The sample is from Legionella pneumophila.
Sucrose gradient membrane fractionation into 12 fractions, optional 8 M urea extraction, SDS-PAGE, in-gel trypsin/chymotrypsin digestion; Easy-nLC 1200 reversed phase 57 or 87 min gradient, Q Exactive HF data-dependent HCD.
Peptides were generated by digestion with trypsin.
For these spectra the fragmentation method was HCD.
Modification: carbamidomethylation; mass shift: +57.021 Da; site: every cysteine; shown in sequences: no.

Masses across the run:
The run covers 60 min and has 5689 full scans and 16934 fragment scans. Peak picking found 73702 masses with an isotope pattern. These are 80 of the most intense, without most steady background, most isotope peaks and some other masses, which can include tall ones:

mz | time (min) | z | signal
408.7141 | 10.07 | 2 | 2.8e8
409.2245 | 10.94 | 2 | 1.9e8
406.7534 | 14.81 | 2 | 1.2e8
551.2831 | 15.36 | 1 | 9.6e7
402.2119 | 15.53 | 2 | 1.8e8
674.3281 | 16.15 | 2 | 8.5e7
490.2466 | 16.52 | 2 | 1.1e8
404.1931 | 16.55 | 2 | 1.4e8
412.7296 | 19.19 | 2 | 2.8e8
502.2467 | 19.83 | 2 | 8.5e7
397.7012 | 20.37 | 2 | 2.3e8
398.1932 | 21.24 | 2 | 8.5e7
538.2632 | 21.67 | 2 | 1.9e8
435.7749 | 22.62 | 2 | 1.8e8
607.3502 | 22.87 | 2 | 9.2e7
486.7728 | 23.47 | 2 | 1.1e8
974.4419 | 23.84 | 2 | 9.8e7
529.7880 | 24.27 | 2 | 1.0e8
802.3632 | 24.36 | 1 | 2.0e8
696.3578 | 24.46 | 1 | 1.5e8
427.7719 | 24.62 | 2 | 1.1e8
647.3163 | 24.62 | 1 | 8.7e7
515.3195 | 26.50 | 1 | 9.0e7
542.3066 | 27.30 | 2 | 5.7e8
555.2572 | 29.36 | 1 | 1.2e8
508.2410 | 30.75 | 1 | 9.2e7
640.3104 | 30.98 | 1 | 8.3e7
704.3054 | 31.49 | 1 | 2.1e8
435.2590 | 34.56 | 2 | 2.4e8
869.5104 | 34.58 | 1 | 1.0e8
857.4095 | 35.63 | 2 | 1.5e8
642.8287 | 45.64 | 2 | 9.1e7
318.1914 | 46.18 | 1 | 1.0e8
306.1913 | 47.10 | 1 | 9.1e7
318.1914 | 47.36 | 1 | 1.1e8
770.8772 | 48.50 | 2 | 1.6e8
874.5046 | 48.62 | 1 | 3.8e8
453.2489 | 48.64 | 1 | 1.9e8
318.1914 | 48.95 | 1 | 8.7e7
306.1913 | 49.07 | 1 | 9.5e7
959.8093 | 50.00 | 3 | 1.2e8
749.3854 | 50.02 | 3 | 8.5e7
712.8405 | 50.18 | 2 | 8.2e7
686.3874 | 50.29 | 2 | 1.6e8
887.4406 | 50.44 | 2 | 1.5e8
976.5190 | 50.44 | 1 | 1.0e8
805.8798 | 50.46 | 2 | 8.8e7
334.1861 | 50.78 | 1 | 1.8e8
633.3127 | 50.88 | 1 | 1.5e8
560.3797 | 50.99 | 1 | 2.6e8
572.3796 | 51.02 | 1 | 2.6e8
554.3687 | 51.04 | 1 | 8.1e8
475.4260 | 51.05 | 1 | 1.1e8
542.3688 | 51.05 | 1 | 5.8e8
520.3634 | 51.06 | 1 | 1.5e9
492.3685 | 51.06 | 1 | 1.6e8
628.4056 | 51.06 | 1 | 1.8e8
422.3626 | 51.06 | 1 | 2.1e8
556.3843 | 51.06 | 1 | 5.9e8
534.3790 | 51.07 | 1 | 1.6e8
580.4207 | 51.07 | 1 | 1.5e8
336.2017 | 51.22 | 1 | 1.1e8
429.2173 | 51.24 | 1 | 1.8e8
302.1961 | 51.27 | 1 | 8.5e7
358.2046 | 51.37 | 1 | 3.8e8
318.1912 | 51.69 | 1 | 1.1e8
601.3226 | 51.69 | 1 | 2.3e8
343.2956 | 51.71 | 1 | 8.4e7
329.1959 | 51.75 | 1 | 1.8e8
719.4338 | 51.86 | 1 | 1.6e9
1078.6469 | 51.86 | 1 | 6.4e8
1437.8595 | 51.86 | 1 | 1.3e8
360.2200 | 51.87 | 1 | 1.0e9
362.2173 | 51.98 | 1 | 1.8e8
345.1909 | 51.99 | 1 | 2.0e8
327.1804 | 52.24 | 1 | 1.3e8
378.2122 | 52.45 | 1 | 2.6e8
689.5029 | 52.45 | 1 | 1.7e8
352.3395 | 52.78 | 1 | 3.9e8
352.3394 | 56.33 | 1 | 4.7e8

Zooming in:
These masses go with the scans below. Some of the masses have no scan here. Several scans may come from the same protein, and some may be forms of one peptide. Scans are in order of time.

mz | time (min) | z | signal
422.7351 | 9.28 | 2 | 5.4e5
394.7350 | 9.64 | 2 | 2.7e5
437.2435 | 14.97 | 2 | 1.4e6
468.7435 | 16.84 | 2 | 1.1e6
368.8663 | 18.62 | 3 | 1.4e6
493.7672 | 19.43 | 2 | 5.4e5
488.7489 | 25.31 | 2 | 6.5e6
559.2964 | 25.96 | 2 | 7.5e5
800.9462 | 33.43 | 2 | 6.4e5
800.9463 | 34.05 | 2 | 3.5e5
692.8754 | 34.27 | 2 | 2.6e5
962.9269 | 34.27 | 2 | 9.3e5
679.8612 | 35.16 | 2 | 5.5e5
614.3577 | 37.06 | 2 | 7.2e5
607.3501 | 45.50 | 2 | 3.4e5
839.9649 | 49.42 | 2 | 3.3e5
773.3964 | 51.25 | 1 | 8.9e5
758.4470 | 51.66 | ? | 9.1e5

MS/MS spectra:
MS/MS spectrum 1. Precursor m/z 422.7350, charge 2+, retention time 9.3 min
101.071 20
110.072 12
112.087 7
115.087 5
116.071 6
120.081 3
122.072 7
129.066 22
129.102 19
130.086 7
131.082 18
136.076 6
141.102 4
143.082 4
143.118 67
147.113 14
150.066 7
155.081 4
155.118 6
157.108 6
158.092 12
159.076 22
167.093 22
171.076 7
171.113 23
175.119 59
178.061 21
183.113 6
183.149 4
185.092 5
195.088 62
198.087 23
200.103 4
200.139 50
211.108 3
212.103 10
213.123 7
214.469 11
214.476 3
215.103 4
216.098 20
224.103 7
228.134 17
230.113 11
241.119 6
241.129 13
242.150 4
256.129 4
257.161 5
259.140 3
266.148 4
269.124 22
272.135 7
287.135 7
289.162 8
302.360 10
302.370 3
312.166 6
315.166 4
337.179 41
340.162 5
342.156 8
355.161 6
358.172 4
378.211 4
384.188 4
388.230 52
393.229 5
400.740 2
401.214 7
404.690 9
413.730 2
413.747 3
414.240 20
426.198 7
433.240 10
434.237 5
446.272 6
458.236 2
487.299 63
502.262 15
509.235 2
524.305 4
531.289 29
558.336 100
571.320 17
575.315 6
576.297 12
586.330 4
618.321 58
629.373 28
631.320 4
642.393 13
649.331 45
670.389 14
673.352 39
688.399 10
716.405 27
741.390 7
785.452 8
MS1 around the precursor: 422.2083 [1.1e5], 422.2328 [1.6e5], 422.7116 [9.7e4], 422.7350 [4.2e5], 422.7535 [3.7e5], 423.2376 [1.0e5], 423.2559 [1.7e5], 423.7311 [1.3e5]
Call: GASAAVVNR (very high)
Protein: UDP-N-acetylmuramoyl-tripeptide--D-alanyl-D-alanine ligase (murF, A0AAN5PGV8)
Ion assignments: y5 at 558.336 | y4 at 487.299 | y1 at 175.119 | y3 at 388.230 | y6 at 629.373 | y7 at 716.405 | b3-H2O at 198.087 | b2 at 129.066 | b4-H2O at 269.124 | a2 at 101.071 | b3 at 216.098 | y1-NH3 at 158.092 | int. ASA at 230.113 | int. ASA-H2O at 212.103 | y2 at 289.162 | b4 at 287.135 | y2-NH3 at 272.135 | R-NH3 immonium at 112.087 | y1-H2O at 157.108 | b5-H2O at 340.162 | b5 at 358.172 | int. AAV at 242.150 | a4 at 259.140 | precursor-H2O++ at 413.730
Likely also present: RLETAVR (2+, m/z 422.75): y4 at 446.272 | b5 at 571.320 | y5 at 575.315 | b6 at 670.389 | y6 at 688.399

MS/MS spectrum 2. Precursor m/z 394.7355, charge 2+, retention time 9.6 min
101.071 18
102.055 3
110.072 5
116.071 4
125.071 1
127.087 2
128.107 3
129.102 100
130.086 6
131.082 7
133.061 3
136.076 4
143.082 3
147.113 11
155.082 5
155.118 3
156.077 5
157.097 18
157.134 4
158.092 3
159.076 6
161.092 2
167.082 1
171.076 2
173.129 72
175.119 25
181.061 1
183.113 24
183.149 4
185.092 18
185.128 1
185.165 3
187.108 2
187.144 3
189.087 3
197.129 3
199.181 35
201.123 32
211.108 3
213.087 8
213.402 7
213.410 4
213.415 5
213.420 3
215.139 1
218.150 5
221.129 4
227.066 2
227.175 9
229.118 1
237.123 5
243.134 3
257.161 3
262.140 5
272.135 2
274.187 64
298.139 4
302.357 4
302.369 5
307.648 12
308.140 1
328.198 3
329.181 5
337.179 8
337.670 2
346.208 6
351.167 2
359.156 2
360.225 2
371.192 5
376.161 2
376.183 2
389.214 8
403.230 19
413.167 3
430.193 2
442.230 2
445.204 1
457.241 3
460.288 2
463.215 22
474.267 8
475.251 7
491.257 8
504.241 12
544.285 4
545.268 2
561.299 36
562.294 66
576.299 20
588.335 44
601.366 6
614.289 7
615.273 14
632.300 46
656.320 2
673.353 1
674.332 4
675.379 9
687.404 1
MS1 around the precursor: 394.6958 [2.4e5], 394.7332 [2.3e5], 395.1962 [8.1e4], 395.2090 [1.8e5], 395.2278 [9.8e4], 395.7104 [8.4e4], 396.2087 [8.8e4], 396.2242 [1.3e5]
Call: IIATTNR (low)
Protein: Sigma-54-dependent Fis family transcriptional regulator (JBJ86_14855, A0A2S6F6B1), if the peptide is right
Ion assignments: y5 at 562.294 | a2 at 199.181 | y1 at 175.119 | y6 at 675.379 | b2 at 227.175 | y4 at 491.257 | y5-H2O at 544.285 | y1-NH3 at 158.092 | y2-NH3 at 272.135 | y5-NH3 at 545.268

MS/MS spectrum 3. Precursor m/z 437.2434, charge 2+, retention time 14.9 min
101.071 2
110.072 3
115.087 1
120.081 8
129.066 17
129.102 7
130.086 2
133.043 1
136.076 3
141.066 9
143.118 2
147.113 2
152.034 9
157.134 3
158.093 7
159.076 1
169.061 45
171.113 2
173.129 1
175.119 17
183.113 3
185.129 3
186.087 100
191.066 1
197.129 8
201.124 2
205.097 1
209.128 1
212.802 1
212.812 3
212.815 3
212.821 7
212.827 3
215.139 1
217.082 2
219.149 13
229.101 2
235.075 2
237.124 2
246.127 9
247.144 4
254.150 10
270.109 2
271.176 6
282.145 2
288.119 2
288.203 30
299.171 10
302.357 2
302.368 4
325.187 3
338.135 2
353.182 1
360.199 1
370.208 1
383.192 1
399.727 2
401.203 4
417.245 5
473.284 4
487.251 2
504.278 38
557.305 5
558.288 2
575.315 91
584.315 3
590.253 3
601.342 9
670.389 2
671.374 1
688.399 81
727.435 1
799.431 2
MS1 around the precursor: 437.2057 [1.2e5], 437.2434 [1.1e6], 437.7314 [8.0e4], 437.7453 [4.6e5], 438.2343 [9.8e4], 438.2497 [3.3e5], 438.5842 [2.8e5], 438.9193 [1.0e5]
Call: GQIASEIR (very high)
Protein: Large ribosomal subunit protein uL6 (rplF, Q5ZYM8)
Ion assignments: b2 at 186.087 | y5 at 575.315 | y6 at 688.399 | b2-NH3 at 169.061 | y4 at 504.278 | y2 at 288.203 | y1 at 175.119 | b3 at 299.171 | int. AS-H2O at 141.066 | a2 at 158.093 | a3 at 271.176 | y5-H2O at 557.305 | y3 at 417.245 | int. IASE at 401.203 | int. IA-CO at 157.134 | int. IA at 185.129 | b3-NH3 at 282.145 | y4-NH3 at 487.251 | y7-H2O++ at 399.727 | y6-H2O at 670.389 | int. ASE at 288.119 | Q immonium at 101.071 | int. SE at 217.082 | int. ASE-H2O at 270.109 | y5-NH3 at 558.288 | y7-NH3 at 799.431 | b4 at 370.208 | y6-NH3 at 671.374 | b4-NH3 at 353.182 | int. AS at 159.076

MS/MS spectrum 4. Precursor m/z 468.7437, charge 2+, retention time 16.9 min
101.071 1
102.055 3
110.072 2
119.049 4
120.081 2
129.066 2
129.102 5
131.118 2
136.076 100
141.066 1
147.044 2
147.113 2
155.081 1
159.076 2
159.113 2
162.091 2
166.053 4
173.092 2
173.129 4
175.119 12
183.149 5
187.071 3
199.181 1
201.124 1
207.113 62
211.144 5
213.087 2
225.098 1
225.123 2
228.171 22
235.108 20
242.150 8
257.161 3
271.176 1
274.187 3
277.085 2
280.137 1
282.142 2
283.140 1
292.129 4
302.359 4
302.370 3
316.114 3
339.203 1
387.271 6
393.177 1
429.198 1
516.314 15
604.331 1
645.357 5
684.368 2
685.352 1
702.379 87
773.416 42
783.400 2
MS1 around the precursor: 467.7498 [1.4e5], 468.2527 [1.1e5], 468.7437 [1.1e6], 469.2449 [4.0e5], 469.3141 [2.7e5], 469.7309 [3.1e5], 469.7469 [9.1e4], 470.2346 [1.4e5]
Call: YAGEQ(deam)IVR (very high)
Protein: Large ribosomal subunit protein uL6 (rplF, Q5ZYM8)
Ion assignments: Y immonium at 136.076 | y6 at 702.379 | a2 at 207.113 | y7 at 773.416 | b2 at 235.108 | y4 at 516.314 | y1 at 175.119 | y3 at 387.271 | y5 at 645.357 | b3 at 292.129 | y2 at 274.187 | int. GEQ(deam) at 316.114 | int. GE at 187.071 | E immonium at 102.055 | y2-NH3 at 257.161 | int. AG at 129.066 | y6-H2O at 684.368 | int. GE-CO at 159.076 | int. AG-CO at 101.071 | int. GEQ(deam)I at 429.198 | y6-NH3 at 685.352

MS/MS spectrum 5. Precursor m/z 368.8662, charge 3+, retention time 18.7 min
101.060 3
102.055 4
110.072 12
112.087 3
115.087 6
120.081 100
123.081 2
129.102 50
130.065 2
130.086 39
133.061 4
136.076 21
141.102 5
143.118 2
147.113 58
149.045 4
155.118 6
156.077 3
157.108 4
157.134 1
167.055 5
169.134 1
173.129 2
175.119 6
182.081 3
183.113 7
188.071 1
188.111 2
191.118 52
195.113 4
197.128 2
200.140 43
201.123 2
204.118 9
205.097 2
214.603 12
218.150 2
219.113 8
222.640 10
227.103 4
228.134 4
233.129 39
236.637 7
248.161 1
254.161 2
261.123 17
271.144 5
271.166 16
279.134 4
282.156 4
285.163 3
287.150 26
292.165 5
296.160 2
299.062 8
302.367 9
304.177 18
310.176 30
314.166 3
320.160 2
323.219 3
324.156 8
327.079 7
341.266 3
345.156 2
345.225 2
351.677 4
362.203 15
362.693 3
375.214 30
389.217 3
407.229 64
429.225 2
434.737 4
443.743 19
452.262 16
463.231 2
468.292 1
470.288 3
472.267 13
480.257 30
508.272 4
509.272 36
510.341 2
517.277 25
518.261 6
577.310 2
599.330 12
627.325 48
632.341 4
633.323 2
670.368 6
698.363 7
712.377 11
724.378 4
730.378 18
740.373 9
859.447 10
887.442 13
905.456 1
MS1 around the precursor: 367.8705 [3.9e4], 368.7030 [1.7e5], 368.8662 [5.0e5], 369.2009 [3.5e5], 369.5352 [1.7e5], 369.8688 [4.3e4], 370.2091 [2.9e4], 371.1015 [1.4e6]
Call: AFRPPEPYK (very high)
Protein: Large ribosomal subunit protein uL6 (rplF, Q5ZYM8)
Ion assignments: F immonium at 120.081 | y3 at 407.229 | y1 at 147.113 | a2 at 191.118 | y1-H2O at 129.102 | y1-NH3 at 130.086 | int. PY-CO at 233.129 | int. RPPE at 480.257 | b3 at 375.214 | y2 at 310.176 | y8++ at 517.277 | Y immonium at 136.076 | y7++ at 443.743 | int. FR at 304.177 | y6 at 730.378 | int. PY at 261.123 | b4 at 472.267 | y3++ at 204.118 | b2 at 219.113 | int. PPE at 324.156 | b4++ at 236.637 | b6 at 698.363 | a6 at 670.368 | y4-H2O at 518.261 | y2-H2O at 292.165 | y8-H2O++ at 508.272 | y7-H2O++ at 434.737 | E immonium at 102.055 | int. PE at 227.103 | int. PP at 195.113 | R-NH3 immonium at 112.087 | y3-H2O at 389.217 | b5++ at 285.163 | b3++ at 188.111 | y5 at 633.323 | int. RP at 254.161

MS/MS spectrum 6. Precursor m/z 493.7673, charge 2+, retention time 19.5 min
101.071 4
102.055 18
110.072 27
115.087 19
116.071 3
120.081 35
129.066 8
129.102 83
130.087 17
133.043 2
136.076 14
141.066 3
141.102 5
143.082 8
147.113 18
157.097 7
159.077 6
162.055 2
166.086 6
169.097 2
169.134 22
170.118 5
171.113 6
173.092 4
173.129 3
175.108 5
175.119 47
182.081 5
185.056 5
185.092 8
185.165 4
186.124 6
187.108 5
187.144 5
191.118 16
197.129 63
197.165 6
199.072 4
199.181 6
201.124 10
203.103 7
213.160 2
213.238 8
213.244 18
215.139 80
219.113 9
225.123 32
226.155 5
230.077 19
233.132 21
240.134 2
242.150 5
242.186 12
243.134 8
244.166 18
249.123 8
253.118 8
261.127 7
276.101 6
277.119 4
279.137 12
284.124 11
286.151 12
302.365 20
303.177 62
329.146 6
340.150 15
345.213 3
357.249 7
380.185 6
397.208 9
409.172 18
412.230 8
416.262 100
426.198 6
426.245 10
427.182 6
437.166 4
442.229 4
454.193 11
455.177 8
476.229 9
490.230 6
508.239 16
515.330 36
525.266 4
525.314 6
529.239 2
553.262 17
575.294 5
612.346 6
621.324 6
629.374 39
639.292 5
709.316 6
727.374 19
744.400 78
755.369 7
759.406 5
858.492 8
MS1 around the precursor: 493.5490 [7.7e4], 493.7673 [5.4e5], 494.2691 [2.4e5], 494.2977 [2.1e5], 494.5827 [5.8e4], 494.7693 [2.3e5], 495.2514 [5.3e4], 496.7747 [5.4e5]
Call: ELDNVIQR (very high)
Protein: Sigma-54-dependent Fis family transcriptional regulator (JBJ86_14855, A0A2S6F6B1)
Ion assignments: y3 at 416.262 | a2 at 215.139 | y6 at 744.400 | y2 at 303.177 | y1 at 175.119 | y5 at 629.374 | y4 at 515.330 | b2-H2O at 225.123 | int. DN at 230.077 | y6-NH3 at 727.374 | a1 at 102.055 | b5-H2O at 553.262 | b3-H2O at 340.150 | y2-NH3 at 286.151 | b4-H2O at 454.193 | b2 at 243.134 | b4-NH3 at 455.177 | int. DNV at 329.146 | y5-NH3 at 612.346 | int. IQ at 242.150 | int. LDNV at 442.229 | Q immonium at 101.071 | int. VI-CO at 185.165 | int. VI at 213.160

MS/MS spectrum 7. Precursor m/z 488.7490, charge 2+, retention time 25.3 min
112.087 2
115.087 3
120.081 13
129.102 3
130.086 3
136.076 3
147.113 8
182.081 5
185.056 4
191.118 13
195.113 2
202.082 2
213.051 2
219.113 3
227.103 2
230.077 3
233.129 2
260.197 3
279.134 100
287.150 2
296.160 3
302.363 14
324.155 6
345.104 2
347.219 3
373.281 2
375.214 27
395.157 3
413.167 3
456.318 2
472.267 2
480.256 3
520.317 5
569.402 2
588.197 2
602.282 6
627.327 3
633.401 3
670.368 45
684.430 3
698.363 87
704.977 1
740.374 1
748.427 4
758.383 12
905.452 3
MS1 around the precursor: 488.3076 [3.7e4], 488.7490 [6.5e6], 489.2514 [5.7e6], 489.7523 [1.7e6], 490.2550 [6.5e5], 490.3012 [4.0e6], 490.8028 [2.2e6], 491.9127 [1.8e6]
Relative to scan 5, this peptide measures about 128.09 Da lighter. Shared peaks include that scan's b2, b3, b4 and b6. Shifted by that mass: scan 5's y2 to 182.081 (y1 here), y3 to 279.134 (y2 here), y6 to 602.282 (y5 here).
Call: AFRPPEPY (very high)
Protein: Large ribosomal subunit protein uL6 (rplF, Q5ZYM8)
Ion assignments: y2 at 279.134 | b6 at 698.363 | a6 at 670.368 | b3 at 375.214 | a2 at 191.118 | F immonium at 120.081 | y6 at 758.383 | int. PPE at 324.155 | y5 at 602.282 | y1 at 182.081 | b2 at 219.113 | Y immonium at 136.076 | int. RPPE at 480.256 | y7 at 905.452 | a3 at 347.219 | b4 at 472.267 | R-NH3 immonium at 112.087 | int. PP at 195.113 | int. PE at 227.103 | y6-H2O at 740.374

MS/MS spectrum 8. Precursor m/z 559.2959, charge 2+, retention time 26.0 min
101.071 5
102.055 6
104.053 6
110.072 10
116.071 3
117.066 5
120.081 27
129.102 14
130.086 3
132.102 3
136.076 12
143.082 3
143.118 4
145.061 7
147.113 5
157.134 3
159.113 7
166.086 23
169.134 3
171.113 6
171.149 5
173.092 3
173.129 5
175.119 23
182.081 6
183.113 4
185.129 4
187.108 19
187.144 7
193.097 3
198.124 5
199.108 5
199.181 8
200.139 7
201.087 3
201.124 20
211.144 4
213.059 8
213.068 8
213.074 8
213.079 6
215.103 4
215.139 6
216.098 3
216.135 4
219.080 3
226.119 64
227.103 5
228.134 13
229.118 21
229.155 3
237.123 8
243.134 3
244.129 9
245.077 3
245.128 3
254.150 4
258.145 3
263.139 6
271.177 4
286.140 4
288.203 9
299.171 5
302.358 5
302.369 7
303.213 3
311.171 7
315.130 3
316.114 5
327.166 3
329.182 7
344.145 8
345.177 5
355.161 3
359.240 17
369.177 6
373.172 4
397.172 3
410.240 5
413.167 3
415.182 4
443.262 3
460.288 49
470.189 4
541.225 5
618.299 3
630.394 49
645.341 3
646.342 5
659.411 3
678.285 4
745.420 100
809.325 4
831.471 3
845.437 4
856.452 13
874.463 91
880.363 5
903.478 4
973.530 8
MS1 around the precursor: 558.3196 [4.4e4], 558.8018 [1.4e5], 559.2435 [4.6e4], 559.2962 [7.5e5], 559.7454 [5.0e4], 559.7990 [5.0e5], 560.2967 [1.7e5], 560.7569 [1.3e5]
Call: GSVEDAVTAIR (very high)
Protein: Sigma-54-dependent Fis family transcriptional regulator (JBJ86_14855, A0A2S6F6B1)
Ion assignments: y7 at 745.420 | y8 at 874.463 | b3-H2O at 226.119 | y4 at 460.288 | y6 at 630.394 | y1 at 175.119 | int. VE at 229.118 | int. VT at 201.124 | int. SV at 187.108 | y3 at 359.240 | y8-H2O at 856.452 | b3 at 244.129 | y2 at 288.203 | int. VED at 344.145 | y9 at 973.530 | b2 at 145.061 | int. SV-CO at 159.113 | E immonium at 102.055 | int. AV at 171.113 | int. EDA at 316.114 | b6-H2O at 541.225 | int. VT-CO at 173.129 | a2 at 117.066 | a4 at 345.177 | int. VT-H2O at 183.113 | int. VEDA at 415.182 | int. AV-CO at 143.118 | int. AI at 185.129 | y2-NH3 at 271.177 | b5-H2O at 470.189 | a3 at 216.135 | b4 at 373.172 | int. DAV at 286.140 | y4-NH3 at 443.262 | b4-H2O at 355.161 | int. AI-CO at 157.134 | int. ED at 245.077 | int. TA at 173.092

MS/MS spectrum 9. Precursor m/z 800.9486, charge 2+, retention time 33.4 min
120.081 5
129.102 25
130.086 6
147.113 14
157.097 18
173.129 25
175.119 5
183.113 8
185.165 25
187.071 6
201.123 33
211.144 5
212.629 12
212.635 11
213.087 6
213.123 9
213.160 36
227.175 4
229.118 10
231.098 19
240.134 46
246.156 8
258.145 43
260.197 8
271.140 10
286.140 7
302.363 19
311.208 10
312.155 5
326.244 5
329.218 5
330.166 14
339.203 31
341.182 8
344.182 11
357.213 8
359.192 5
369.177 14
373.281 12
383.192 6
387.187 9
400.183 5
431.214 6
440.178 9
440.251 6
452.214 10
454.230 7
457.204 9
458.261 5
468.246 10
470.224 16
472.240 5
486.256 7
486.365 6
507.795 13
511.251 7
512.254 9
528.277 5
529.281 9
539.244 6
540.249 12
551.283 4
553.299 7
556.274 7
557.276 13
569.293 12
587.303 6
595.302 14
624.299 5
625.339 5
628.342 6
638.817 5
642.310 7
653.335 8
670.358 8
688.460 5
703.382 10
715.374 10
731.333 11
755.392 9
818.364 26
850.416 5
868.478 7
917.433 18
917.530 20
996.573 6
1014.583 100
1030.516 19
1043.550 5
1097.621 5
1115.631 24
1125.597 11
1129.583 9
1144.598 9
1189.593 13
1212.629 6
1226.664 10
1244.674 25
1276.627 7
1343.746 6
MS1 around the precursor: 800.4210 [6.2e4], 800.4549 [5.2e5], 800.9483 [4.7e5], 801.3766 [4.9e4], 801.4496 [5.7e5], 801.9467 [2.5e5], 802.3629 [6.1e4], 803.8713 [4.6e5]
Call: GVTVETPN(deam)NTTILLK (low); GVTVETPNN(deam)TTILLK (low)
Same sequence; the site is what is uncertain.
Protein: Large ribosomal subunit protein uL6 (rplF, Q5ZYM8)
Ion assignments for the leading candidate: y9 at 1014.583 | b3-H2O at 240.134 | b3 at 258.145 | b4-H2O at 339.203 | y11 at 1244.674 | a2 at 129.102 | y10 at 1115.631 | y8 at 917.530 | b2 at 157.097 | int. TVE at 330.166 | y1 at 147.113 | y9++ at 507.795 | y3 at 373.281 | b6-H2O at 569.293 | y11-H2O at 1226.664 | b5-H2O at 468.246 | b4 at 357.213 | y2 at 260.197 | b5 at 486.256 | int. PN(deam)NTTI at 642.310 | y1-NH3 at 130.086 | y9-H2O at 996.573 | y4 at 486.365 | int. TVET at 431.214 | y12 at 1343.746 | b6 at 587.303 | y6 at 688.460 | y10-H2O at 1097.621 | int. TVE-H2O at 312.155 | a5 at 458.261 | a4 at 329.218

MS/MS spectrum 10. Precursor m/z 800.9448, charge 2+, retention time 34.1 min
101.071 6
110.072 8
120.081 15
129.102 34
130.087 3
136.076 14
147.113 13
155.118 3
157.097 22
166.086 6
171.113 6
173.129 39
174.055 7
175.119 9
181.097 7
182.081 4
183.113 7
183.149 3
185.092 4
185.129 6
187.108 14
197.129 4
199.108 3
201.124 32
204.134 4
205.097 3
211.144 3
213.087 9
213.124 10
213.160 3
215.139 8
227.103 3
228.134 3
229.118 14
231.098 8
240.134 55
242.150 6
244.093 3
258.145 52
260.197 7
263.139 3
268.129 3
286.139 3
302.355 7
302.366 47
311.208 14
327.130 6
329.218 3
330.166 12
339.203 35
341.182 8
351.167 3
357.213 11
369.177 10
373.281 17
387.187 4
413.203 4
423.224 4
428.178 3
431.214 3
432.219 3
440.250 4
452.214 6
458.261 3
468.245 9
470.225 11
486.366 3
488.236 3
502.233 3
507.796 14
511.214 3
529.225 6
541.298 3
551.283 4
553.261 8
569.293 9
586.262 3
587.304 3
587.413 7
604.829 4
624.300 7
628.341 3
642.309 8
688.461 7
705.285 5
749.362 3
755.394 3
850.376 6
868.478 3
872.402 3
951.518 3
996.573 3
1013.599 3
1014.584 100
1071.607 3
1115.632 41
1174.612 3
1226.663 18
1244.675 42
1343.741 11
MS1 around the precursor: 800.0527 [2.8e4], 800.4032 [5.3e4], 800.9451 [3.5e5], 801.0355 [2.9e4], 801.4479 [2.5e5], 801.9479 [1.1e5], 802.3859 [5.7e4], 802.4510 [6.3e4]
Call: GVTVETPN(deam)NTTILLK (low); GVTVETPNN(deam)TTILLK (low)
Same sequence; the site is what is uncertain.
Protein: Large ribosomal subunit protein uL6 (rplF, Q5ZYM8)
Ion assignments for the leading candidate: y9 at 1014.584 | b3-H2O at 240.134 | b3 at 258.145 | y11 at 1244.675 | y10 at 1115.632 | int. VT-CO at 173.129 | b4-H2O at 339.203 | a2 at 129.102 | int. VT at 201.124 | b2 at 157.097 | y11-H2O at 1226.663 | y3 at 373.281 | int. VE at 229.118 | y9++ at 507.796 | y1 at 147.113 | int. TVE at 330.166 | y12 at 1343.741 | b4 at 357.213 | b5-H2O at 468.245 | int. PN(deam) at 213.087 | b6-H2O at 569.293 | int. TI at 215.139 | int. PN(deam)NTTI at 642.309 | int. ET at 231.098 | y2 at 260.197 | int. VT-H2O at 183.113 | int. TP-H2O at 181.097 | y6 at 688.461 | y5 at 587.413 | int. PN(deam)N at 327.130 | int. PN(deam)NTT at 529.225 | int. TP-CO at 171.113 | int. TI-H2O at 197.129 | int. PN(deam)-CO at 185.092 | int. TPN(deam)N at 428.178 | int. TP at 199.108 | int. TVET at 431.214 | a4 at 329.218 | y4 at 486.366 | b6 at 587.304 | y9-H2O at 996.573 | y1-NH3 at 130.087

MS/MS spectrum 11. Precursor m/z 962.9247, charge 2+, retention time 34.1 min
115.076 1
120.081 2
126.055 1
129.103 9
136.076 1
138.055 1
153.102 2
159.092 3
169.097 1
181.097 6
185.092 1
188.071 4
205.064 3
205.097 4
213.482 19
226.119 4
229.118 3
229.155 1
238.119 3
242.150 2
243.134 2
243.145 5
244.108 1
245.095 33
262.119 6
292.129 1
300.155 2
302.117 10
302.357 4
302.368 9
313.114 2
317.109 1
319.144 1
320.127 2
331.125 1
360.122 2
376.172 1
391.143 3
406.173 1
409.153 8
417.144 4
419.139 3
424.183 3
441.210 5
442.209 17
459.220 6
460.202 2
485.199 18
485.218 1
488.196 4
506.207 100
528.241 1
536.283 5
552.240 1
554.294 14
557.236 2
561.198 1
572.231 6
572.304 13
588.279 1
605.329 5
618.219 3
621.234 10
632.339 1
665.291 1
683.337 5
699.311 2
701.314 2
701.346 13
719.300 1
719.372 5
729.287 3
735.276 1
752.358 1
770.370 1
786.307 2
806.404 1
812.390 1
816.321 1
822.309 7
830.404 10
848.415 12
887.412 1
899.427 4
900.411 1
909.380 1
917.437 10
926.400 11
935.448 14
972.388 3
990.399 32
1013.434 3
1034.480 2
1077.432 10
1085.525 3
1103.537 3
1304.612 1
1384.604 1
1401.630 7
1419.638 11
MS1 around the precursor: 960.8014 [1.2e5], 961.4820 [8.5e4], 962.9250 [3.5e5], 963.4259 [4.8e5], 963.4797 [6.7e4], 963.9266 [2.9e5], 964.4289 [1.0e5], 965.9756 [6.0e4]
Call: ESNKLEFSPASNDPM(ox)GW (low); ESNKIEFSPASNDPM(ox)GW (low)
The I/L forms fit the peaks equally well.
Protein: Large ribosomal subunit protein uL6 (rplF, Q5ZYM8)
Ion assignments for the leading candidate: y4 at 506.207 | int. PM(ox) at 245.095 | y9 at 990.399 | int. PASND at 485.199 | y4-CH4SO at 442.209 | b8 at 935.448 | b5-H2O at 554.294 | b5 at 572.304 | b6 at 701.346 | b7 at 848.415 | b13 at 1419.638 | y9-CH4SO at 926.400 | b8-H2O at 917.437 | int. PM(ox)G at 302.117 | y10 at 1077.432 | y5 at 621.234 | b7-H2O at 830.404 | y3 at 409.153 | y7 at 822.309 | b13-H2O at 1401.630 | b4 at 459.220 | y2 at 262.119 | b6-H2O at 683.337 | int. NK at 243.145 | b4-H2O at 441.210 | y1 at 205.097 | int. DPM(ox)G at 417.144 | y4-H2O at 488.196 | b10 at 1103.537 | int. M(ox)G at 205.064 | b10-H2O at 1085.525 | W immonium at 159.092 | y9-H2O at 972.388 | y10-CH4SO at 1013.434 | y3-H2O at 391.143 | int. DPM(ox) at 360.122 | b3-H2O at 313.114 | int. LE at 243.134 | y5-CH4SO at 557.236 | b13-H2O++ at 701.314 | F immonium at 120.081 | int. SND at 317.109 | b12 at 1304.612 | int. SP at 185.092 | y2-H2O at 244.108 | b3 at 331.125 | y6 at 735.276 | int. PA at 169.097

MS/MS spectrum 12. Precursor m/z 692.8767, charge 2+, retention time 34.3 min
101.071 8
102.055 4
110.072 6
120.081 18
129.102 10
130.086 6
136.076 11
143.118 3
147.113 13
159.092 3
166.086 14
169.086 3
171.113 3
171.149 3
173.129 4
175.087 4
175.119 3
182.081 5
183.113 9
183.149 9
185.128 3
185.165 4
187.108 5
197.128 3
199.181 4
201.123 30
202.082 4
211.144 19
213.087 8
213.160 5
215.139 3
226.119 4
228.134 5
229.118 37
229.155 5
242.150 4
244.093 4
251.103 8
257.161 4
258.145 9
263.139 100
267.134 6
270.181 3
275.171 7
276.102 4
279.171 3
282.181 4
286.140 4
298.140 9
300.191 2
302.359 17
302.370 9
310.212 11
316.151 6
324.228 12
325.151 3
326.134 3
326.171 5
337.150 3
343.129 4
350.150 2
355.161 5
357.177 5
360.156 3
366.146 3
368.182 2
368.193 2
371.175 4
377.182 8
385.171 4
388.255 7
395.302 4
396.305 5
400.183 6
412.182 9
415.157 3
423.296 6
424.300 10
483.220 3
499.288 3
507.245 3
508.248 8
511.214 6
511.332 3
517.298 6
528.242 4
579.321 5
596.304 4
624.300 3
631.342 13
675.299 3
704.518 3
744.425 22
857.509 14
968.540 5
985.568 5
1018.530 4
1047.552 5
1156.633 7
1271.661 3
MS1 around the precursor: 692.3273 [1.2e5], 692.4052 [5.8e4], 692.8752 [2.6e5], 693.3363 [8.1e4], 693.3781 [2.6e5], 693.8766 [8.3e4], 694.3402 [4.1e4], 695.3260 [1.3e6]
Call: LDGNQLLNEIQK (very high)
Protein: Sigma-54-dependent Fis family transcriptional regulator (JBJ86_14855, A0A2S6F6B1)
Ion assignments: b2 at 229.118 | a2 at 201.123 | y6 at 744.425 | y7 at 857.509 | y5 at 631.342 | y1 at 147.113 | y1-H2O at 129.102 | a3 at 258.145 | Q immonium at 101.071 | y3 at 388.255 | y2 at 275.171 | y10 at 1156.633 | y1-NH3 at 130.086 | b5-NH3 at 511.214 | y4 at 517.298 | b4 at 400.183 | int. LNE at 357.177 | y8 at 985.568 | y8-NH3 at 968.540 | b5 at 528.242 | E immonium at 102.055 | y2-H2O at 257.161 | b3 at 286.140 | b6-NH3 at 624.300 | y11 at 1271.661 | int. DGNQ at 415.157 | y4-H2O at 499.288

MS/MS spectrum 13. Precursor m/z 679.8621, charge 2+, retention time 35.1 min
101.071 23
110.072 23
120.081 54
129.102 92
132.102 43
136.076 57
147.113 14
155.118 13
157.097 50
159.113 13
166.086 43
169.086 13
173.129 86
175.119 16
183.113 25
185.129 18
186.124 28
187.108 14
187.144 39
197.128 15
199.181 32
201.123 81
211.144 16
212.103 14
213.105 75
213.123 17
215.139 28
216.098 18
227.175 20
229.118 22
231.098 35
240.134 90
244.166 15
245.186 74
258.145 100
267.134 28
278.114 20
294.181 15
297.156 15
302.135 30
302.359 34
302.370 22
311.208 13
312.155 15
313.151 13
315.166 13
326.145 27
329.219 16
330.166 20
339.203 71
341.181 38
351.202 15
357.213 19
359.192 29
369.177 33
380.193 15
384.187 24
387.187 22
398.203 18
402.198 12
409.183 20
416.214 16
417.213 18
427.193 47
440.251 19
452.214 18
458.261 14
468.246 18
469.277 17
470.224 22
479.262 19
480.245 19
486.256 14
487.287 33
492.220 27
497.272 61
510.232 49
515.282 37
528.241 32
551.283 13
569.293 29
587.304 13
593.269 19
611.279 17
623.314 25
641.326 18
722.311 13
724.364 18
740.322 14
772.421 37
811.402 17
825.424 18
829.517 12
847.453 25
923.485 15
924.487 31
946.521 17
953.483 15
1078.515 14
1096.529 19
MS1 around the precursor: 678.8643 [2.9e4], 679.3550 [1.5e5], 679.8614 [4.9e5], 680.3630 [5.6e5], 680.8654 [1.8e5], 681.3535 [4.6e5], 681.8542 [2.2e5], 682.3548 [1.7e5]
Call: GVTVETPNNTTIL (very high)
Protein: Large ribosomal subunit protein uL6 (rplF, Q5ZYM8)
Ion assignments: b3 at 258.145 | a2 at 129.102 | b3-H2O at 240.134 | y2 at 245.186 | b4-H2O at 339.203 | b2 at 157.097 | int. TPNN at 427.193 | y1 at 132.102 | y7 at 772.421 | int. PNNTT at 528.241 | b6-H2O at 569.293 | int. PNN at 326.145 | int. TVE at 330.166 | y2-H2O at 227.175 | b4 at 357.213 | b11-H2O at 1096.529 | b5-H2O at 468.246 | int. PNNTTI at 641.326 | a4 at 329.219 | int. TVE-H2O at 312.155 | b5 at 486.256 | a5 at 458.261 | int. TPN at 313.151 | b6 at 587.304

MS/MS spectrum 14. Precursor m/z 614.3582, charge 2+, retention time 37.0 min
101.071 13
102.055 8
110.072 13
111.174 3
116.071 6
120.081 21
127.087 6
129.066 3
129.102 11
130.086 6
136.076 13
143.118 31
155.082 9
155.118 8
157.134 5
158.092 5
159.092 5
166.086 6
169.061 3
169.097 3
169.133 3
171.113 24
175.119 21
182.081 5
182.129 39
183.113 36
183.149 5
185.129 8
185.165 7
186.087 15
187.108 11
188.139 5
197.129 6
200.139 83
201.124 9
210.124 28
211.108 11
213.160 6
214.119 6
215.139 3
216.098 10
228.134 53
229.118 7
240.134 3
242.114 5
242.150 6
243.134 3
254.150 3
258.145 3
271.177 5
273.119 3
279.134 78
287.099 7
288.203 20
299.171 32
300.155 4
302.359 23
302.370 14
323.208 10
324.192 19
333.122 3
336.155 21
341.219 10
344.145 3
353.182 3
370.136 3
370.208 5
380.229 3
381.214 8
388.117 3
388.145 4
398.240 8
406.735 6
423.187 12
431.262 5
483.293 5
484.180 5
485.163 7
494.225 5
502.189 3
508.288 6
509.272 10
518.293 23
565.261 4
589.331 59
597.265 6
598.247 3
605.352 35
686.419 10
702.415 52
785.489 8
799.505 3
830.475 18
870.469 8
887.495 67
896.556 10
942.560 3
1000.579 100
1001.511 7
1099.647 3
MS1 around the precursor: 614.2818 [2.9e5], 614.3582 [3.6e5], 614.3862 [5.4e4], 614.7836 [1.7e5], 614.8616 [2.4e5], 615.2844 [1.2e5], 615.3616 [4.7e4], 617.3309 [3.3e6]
Call: QVLGQIASE(me)IR (high)
Protein: Large ribosomal subunit protein uL6 (rplF, Q5ZYM8)
Ion assignments: y9 at 1000.579 | a2 at 200.139 | y8 at 887.495 | y5 at 589.331 | b2 at 228.134 | y6 at 702.415 | precursor-H2O++ at 605.352 | int. LGQ at 299.171 | int. LG-CO at 143.118 | b2-H2O at 210.124 | int. LG at 171.113 | y4 at 518.293 | y1 at 175.119 | y2 at 288.203 | b3-NH3 at 324.192 | y7 at 830.475 | int. GQ at 186.087 | a1 at 101.071 | b2-NH3 at 211.108 | b5-NH3 at 509.272 | b3-H2O at 323.208 | b3 at 341.219 | b4 at 398.240 | int. IA at 185.129 | b4-NH3 at 381.214 | y8-NH3 at 870.469 | int. VL-CO at 185.165 | b5-H2O at 508.288 | int. QI at 242.150 | y7-H2O++ at 406.735 | int. VL at 213.160 | int. IA-CO at 157.134 | int. GQIA at 370.208 | y3 at 431.262 | y2-NH3 at 271.177 | y1-NH3 at 158.092 | y10 at 1099.647 | b4-H2O at 380.229

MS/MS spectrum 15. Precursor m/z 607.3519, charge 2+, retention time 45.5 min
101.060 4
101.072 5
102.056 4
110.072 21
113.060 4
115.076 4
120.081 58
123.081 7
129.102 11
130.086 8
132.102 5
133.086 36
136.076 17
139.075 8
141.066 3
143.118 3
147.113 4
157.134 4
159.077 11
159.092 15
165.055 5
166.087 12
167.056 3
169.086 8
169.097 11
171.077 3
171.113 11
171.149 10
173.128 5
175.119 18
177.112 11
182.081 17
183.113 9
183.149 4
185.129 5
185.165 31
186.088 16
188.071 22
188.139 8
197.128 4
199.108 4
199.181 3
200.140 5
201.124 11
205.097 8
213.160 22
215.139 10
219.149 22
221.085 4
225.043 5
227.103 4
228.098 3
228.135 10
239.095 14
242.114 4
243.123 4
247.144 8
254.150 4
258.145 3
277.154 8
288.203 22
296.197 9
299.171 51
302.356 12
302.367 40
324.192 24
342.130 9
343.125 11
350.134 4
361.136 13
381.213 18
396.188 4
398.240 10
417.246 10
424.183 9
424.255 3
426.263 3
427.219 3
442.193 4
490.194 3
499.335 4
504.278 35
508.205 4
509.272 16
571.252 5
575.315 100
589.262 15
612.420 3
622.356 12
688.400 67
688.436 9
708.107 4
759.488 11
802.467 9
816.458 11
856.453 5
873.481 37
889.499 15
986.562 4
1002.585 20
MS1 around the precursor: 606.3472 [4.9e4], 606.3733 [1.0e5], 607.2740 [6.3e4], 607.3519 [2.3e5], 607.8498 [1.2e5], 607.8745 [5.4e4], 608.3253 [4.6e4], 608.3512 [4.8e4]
Compared with scan 14, the neutral mass is about 14.01 Da lighter. Shared peaks include that scan's b2, b4, y1 and y2. Shifted by that mass: that scan's y3 to 417.246, y4 to 504.278, y5 to 575.315, y6 to 688.400, y7 to 816.458.
Call: QVLGQIASEIR (very high)
Protein: Large ribosomal subunit protein uL6 (rplF, Q5ZYM8)
Ion assignments: y5 at 575.315 | y6 at 688.400 | int. LGQ at 299.171 | y8 at 873.481 | y4 at 504.278 | b3-NH3 at 324.192 | y2 at 288.203 | y1 at 175.119 | b4-NH3 at 381.213 | b5-NH3 at 509.272 | b6-NH3 at 622.356 | y7 at 816.458 | b4 at 398.240 | y3 at 417.246 | b2 at 228.135 | y8-NH3 at 856.453 | a1 at 101.072 | a2 at 200.140 | E immonium at 102.056 | y9 at 986.562

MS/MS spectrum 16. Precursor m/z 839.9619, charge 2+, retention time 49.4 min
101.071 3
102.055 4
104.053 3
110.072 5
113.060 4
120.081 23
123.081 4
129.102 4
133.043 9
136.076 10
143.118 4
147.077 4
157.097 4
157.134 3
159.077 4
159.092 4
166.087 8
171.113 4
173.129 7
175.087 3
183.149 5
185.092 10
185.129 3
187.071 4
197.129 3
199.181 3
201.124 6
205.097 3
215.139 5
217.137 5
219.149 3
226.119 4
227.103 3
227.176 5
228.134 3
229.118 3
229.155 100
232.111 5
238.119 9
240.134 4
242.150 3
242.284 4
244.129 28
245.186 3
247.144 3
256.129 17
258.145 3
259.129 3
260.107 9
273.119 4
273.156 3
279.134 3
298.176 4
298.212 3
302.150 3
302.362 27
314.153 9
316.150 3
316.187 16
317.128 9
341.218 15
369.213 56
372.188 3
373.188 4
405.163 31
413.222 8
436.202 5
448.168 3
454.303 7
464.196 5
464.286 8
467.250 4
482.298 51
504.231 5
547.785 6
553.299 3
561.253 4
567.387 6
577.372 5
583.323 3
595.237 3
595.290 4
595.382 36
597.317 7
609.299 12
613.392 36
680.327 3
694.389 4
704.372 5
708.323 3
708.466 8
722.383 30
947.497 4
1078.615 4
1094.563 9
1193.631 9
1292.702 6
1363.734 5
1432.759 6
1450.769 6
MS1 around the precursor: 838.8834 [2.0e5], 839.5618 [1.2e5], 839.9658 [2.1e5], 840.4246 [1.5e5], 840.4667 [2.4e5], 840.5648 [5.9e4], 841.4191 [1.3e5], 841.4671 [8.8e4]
Call: SIDGVHIPQFVVASPL (very high)
Protein: UDP-N-acetylmuramoyl-tripeptide--D-alanyl-D-alanine ligase (murF, A0AAN5PGV8)
Ion assignments: y2 at 229.155 | y4-H2O at 369.213 | b7 at 722.383 | F immonium at 120.081 | int. ASP at 256.129 | y3 at 316.187 | b6 at 609.299 | b11 at 1193.631 | b10 at 1094.563 | int. ASP-H2O at 238.119 | a2 at 173.129 | b11++ at 597.317 | b14-H2O at 1432.759 | b14 at 1450.769 | b2 at 201.124 | b12 at 1292.702 | b10++ at 547.785 | H immonium at 110.072 | b13 at 1363.734 | b7-H2O at 704.372 | a7 at 694.389 | b9 at 947.497 | int. PQF at 373.188 | y3-H2O at 298.176 | int. VAS-H2O at 240.134 | Q immonium at 101.071 | int. VAS at 258.145 | b3 at 316.150

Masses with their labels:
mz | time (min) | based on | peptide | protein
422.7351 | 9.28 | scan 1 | GASAAVVNR | murF
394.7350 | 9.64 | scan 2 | IIATTNR (uncertain) | Sigma-54-dependent Fis family transcriptional regulator (A0A2S6F6B1), if the peptide is right
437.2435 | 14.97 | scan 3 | GQIASEIR | rplF
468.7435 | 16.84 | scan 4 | YAGEQ(deam)IVR | rplF
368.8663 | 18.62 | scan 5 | AFRPPEPYK | rplF
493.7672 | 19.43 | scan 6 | ELDNVIQR | Sigma-54-dependent Fis family transcriptional regulator (A0A2S6F6B1)
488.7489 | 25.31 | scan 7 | AFRPPEPY | rplF
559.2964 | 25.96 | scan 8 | GSVEDAVTAIR | Sigma-54-dependent Fis family transcriptional regulator (A0A2S6F6B1)
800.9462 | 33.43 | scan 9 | GVTVETPN(deam)NTTILLK (site uncertain) | rplF
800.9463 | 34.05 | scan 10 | GVTVETPN(deam)NTTILLK (site uncertain) | rplF
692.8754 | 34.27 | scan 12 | LDGNQLLNEIQK | Sigma-54-dependent Fis family transcriptional regulator (A0A2S6F6B1)
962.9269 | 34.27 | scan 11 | ESNKLEFSPASNDPM(ox)GW (I or L uncertain) | rplF
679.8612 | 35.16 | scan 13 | GVTVETPNNTTIL | rplF
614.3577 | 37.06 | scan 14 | QVLGQIASE(me)IR | rplF
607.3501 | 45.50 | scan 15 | QVLGQIASEIR | rplF
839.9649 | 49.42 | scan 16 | SIDGVHIPQFVVASPL | murF
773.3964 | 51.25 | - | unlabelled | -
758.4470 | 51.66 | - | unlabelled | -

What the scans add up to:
- Scans 1 and 16: 2 peptides of UDP-N-acetylmuramoyl-tripeptide--D-alanyl-D-alanine ligase (murF, A0AAN5PGV8). These scans cover residues 73-97 of its 461 residues.
- Scans 3, 4, 5, 7, 9, 10, 11, 13, 14 and 15: 8 peptides of Large ribosomal subunit protein uL6 (rplF, Q5ZYM8). These scans cover residues 48-64, 122-136, 141-160 and 166-173 of its 179 residues.
- Scans 6, 8 and 12: 3 peptides of Sigma-54-dependent Fis family transcriptional regulator (JBJ86_14855, A0A2S6F6B1). These scans cover residues 74-85, 99-109 and 363-370 of its 453 residues. Scan 2 may belong here too.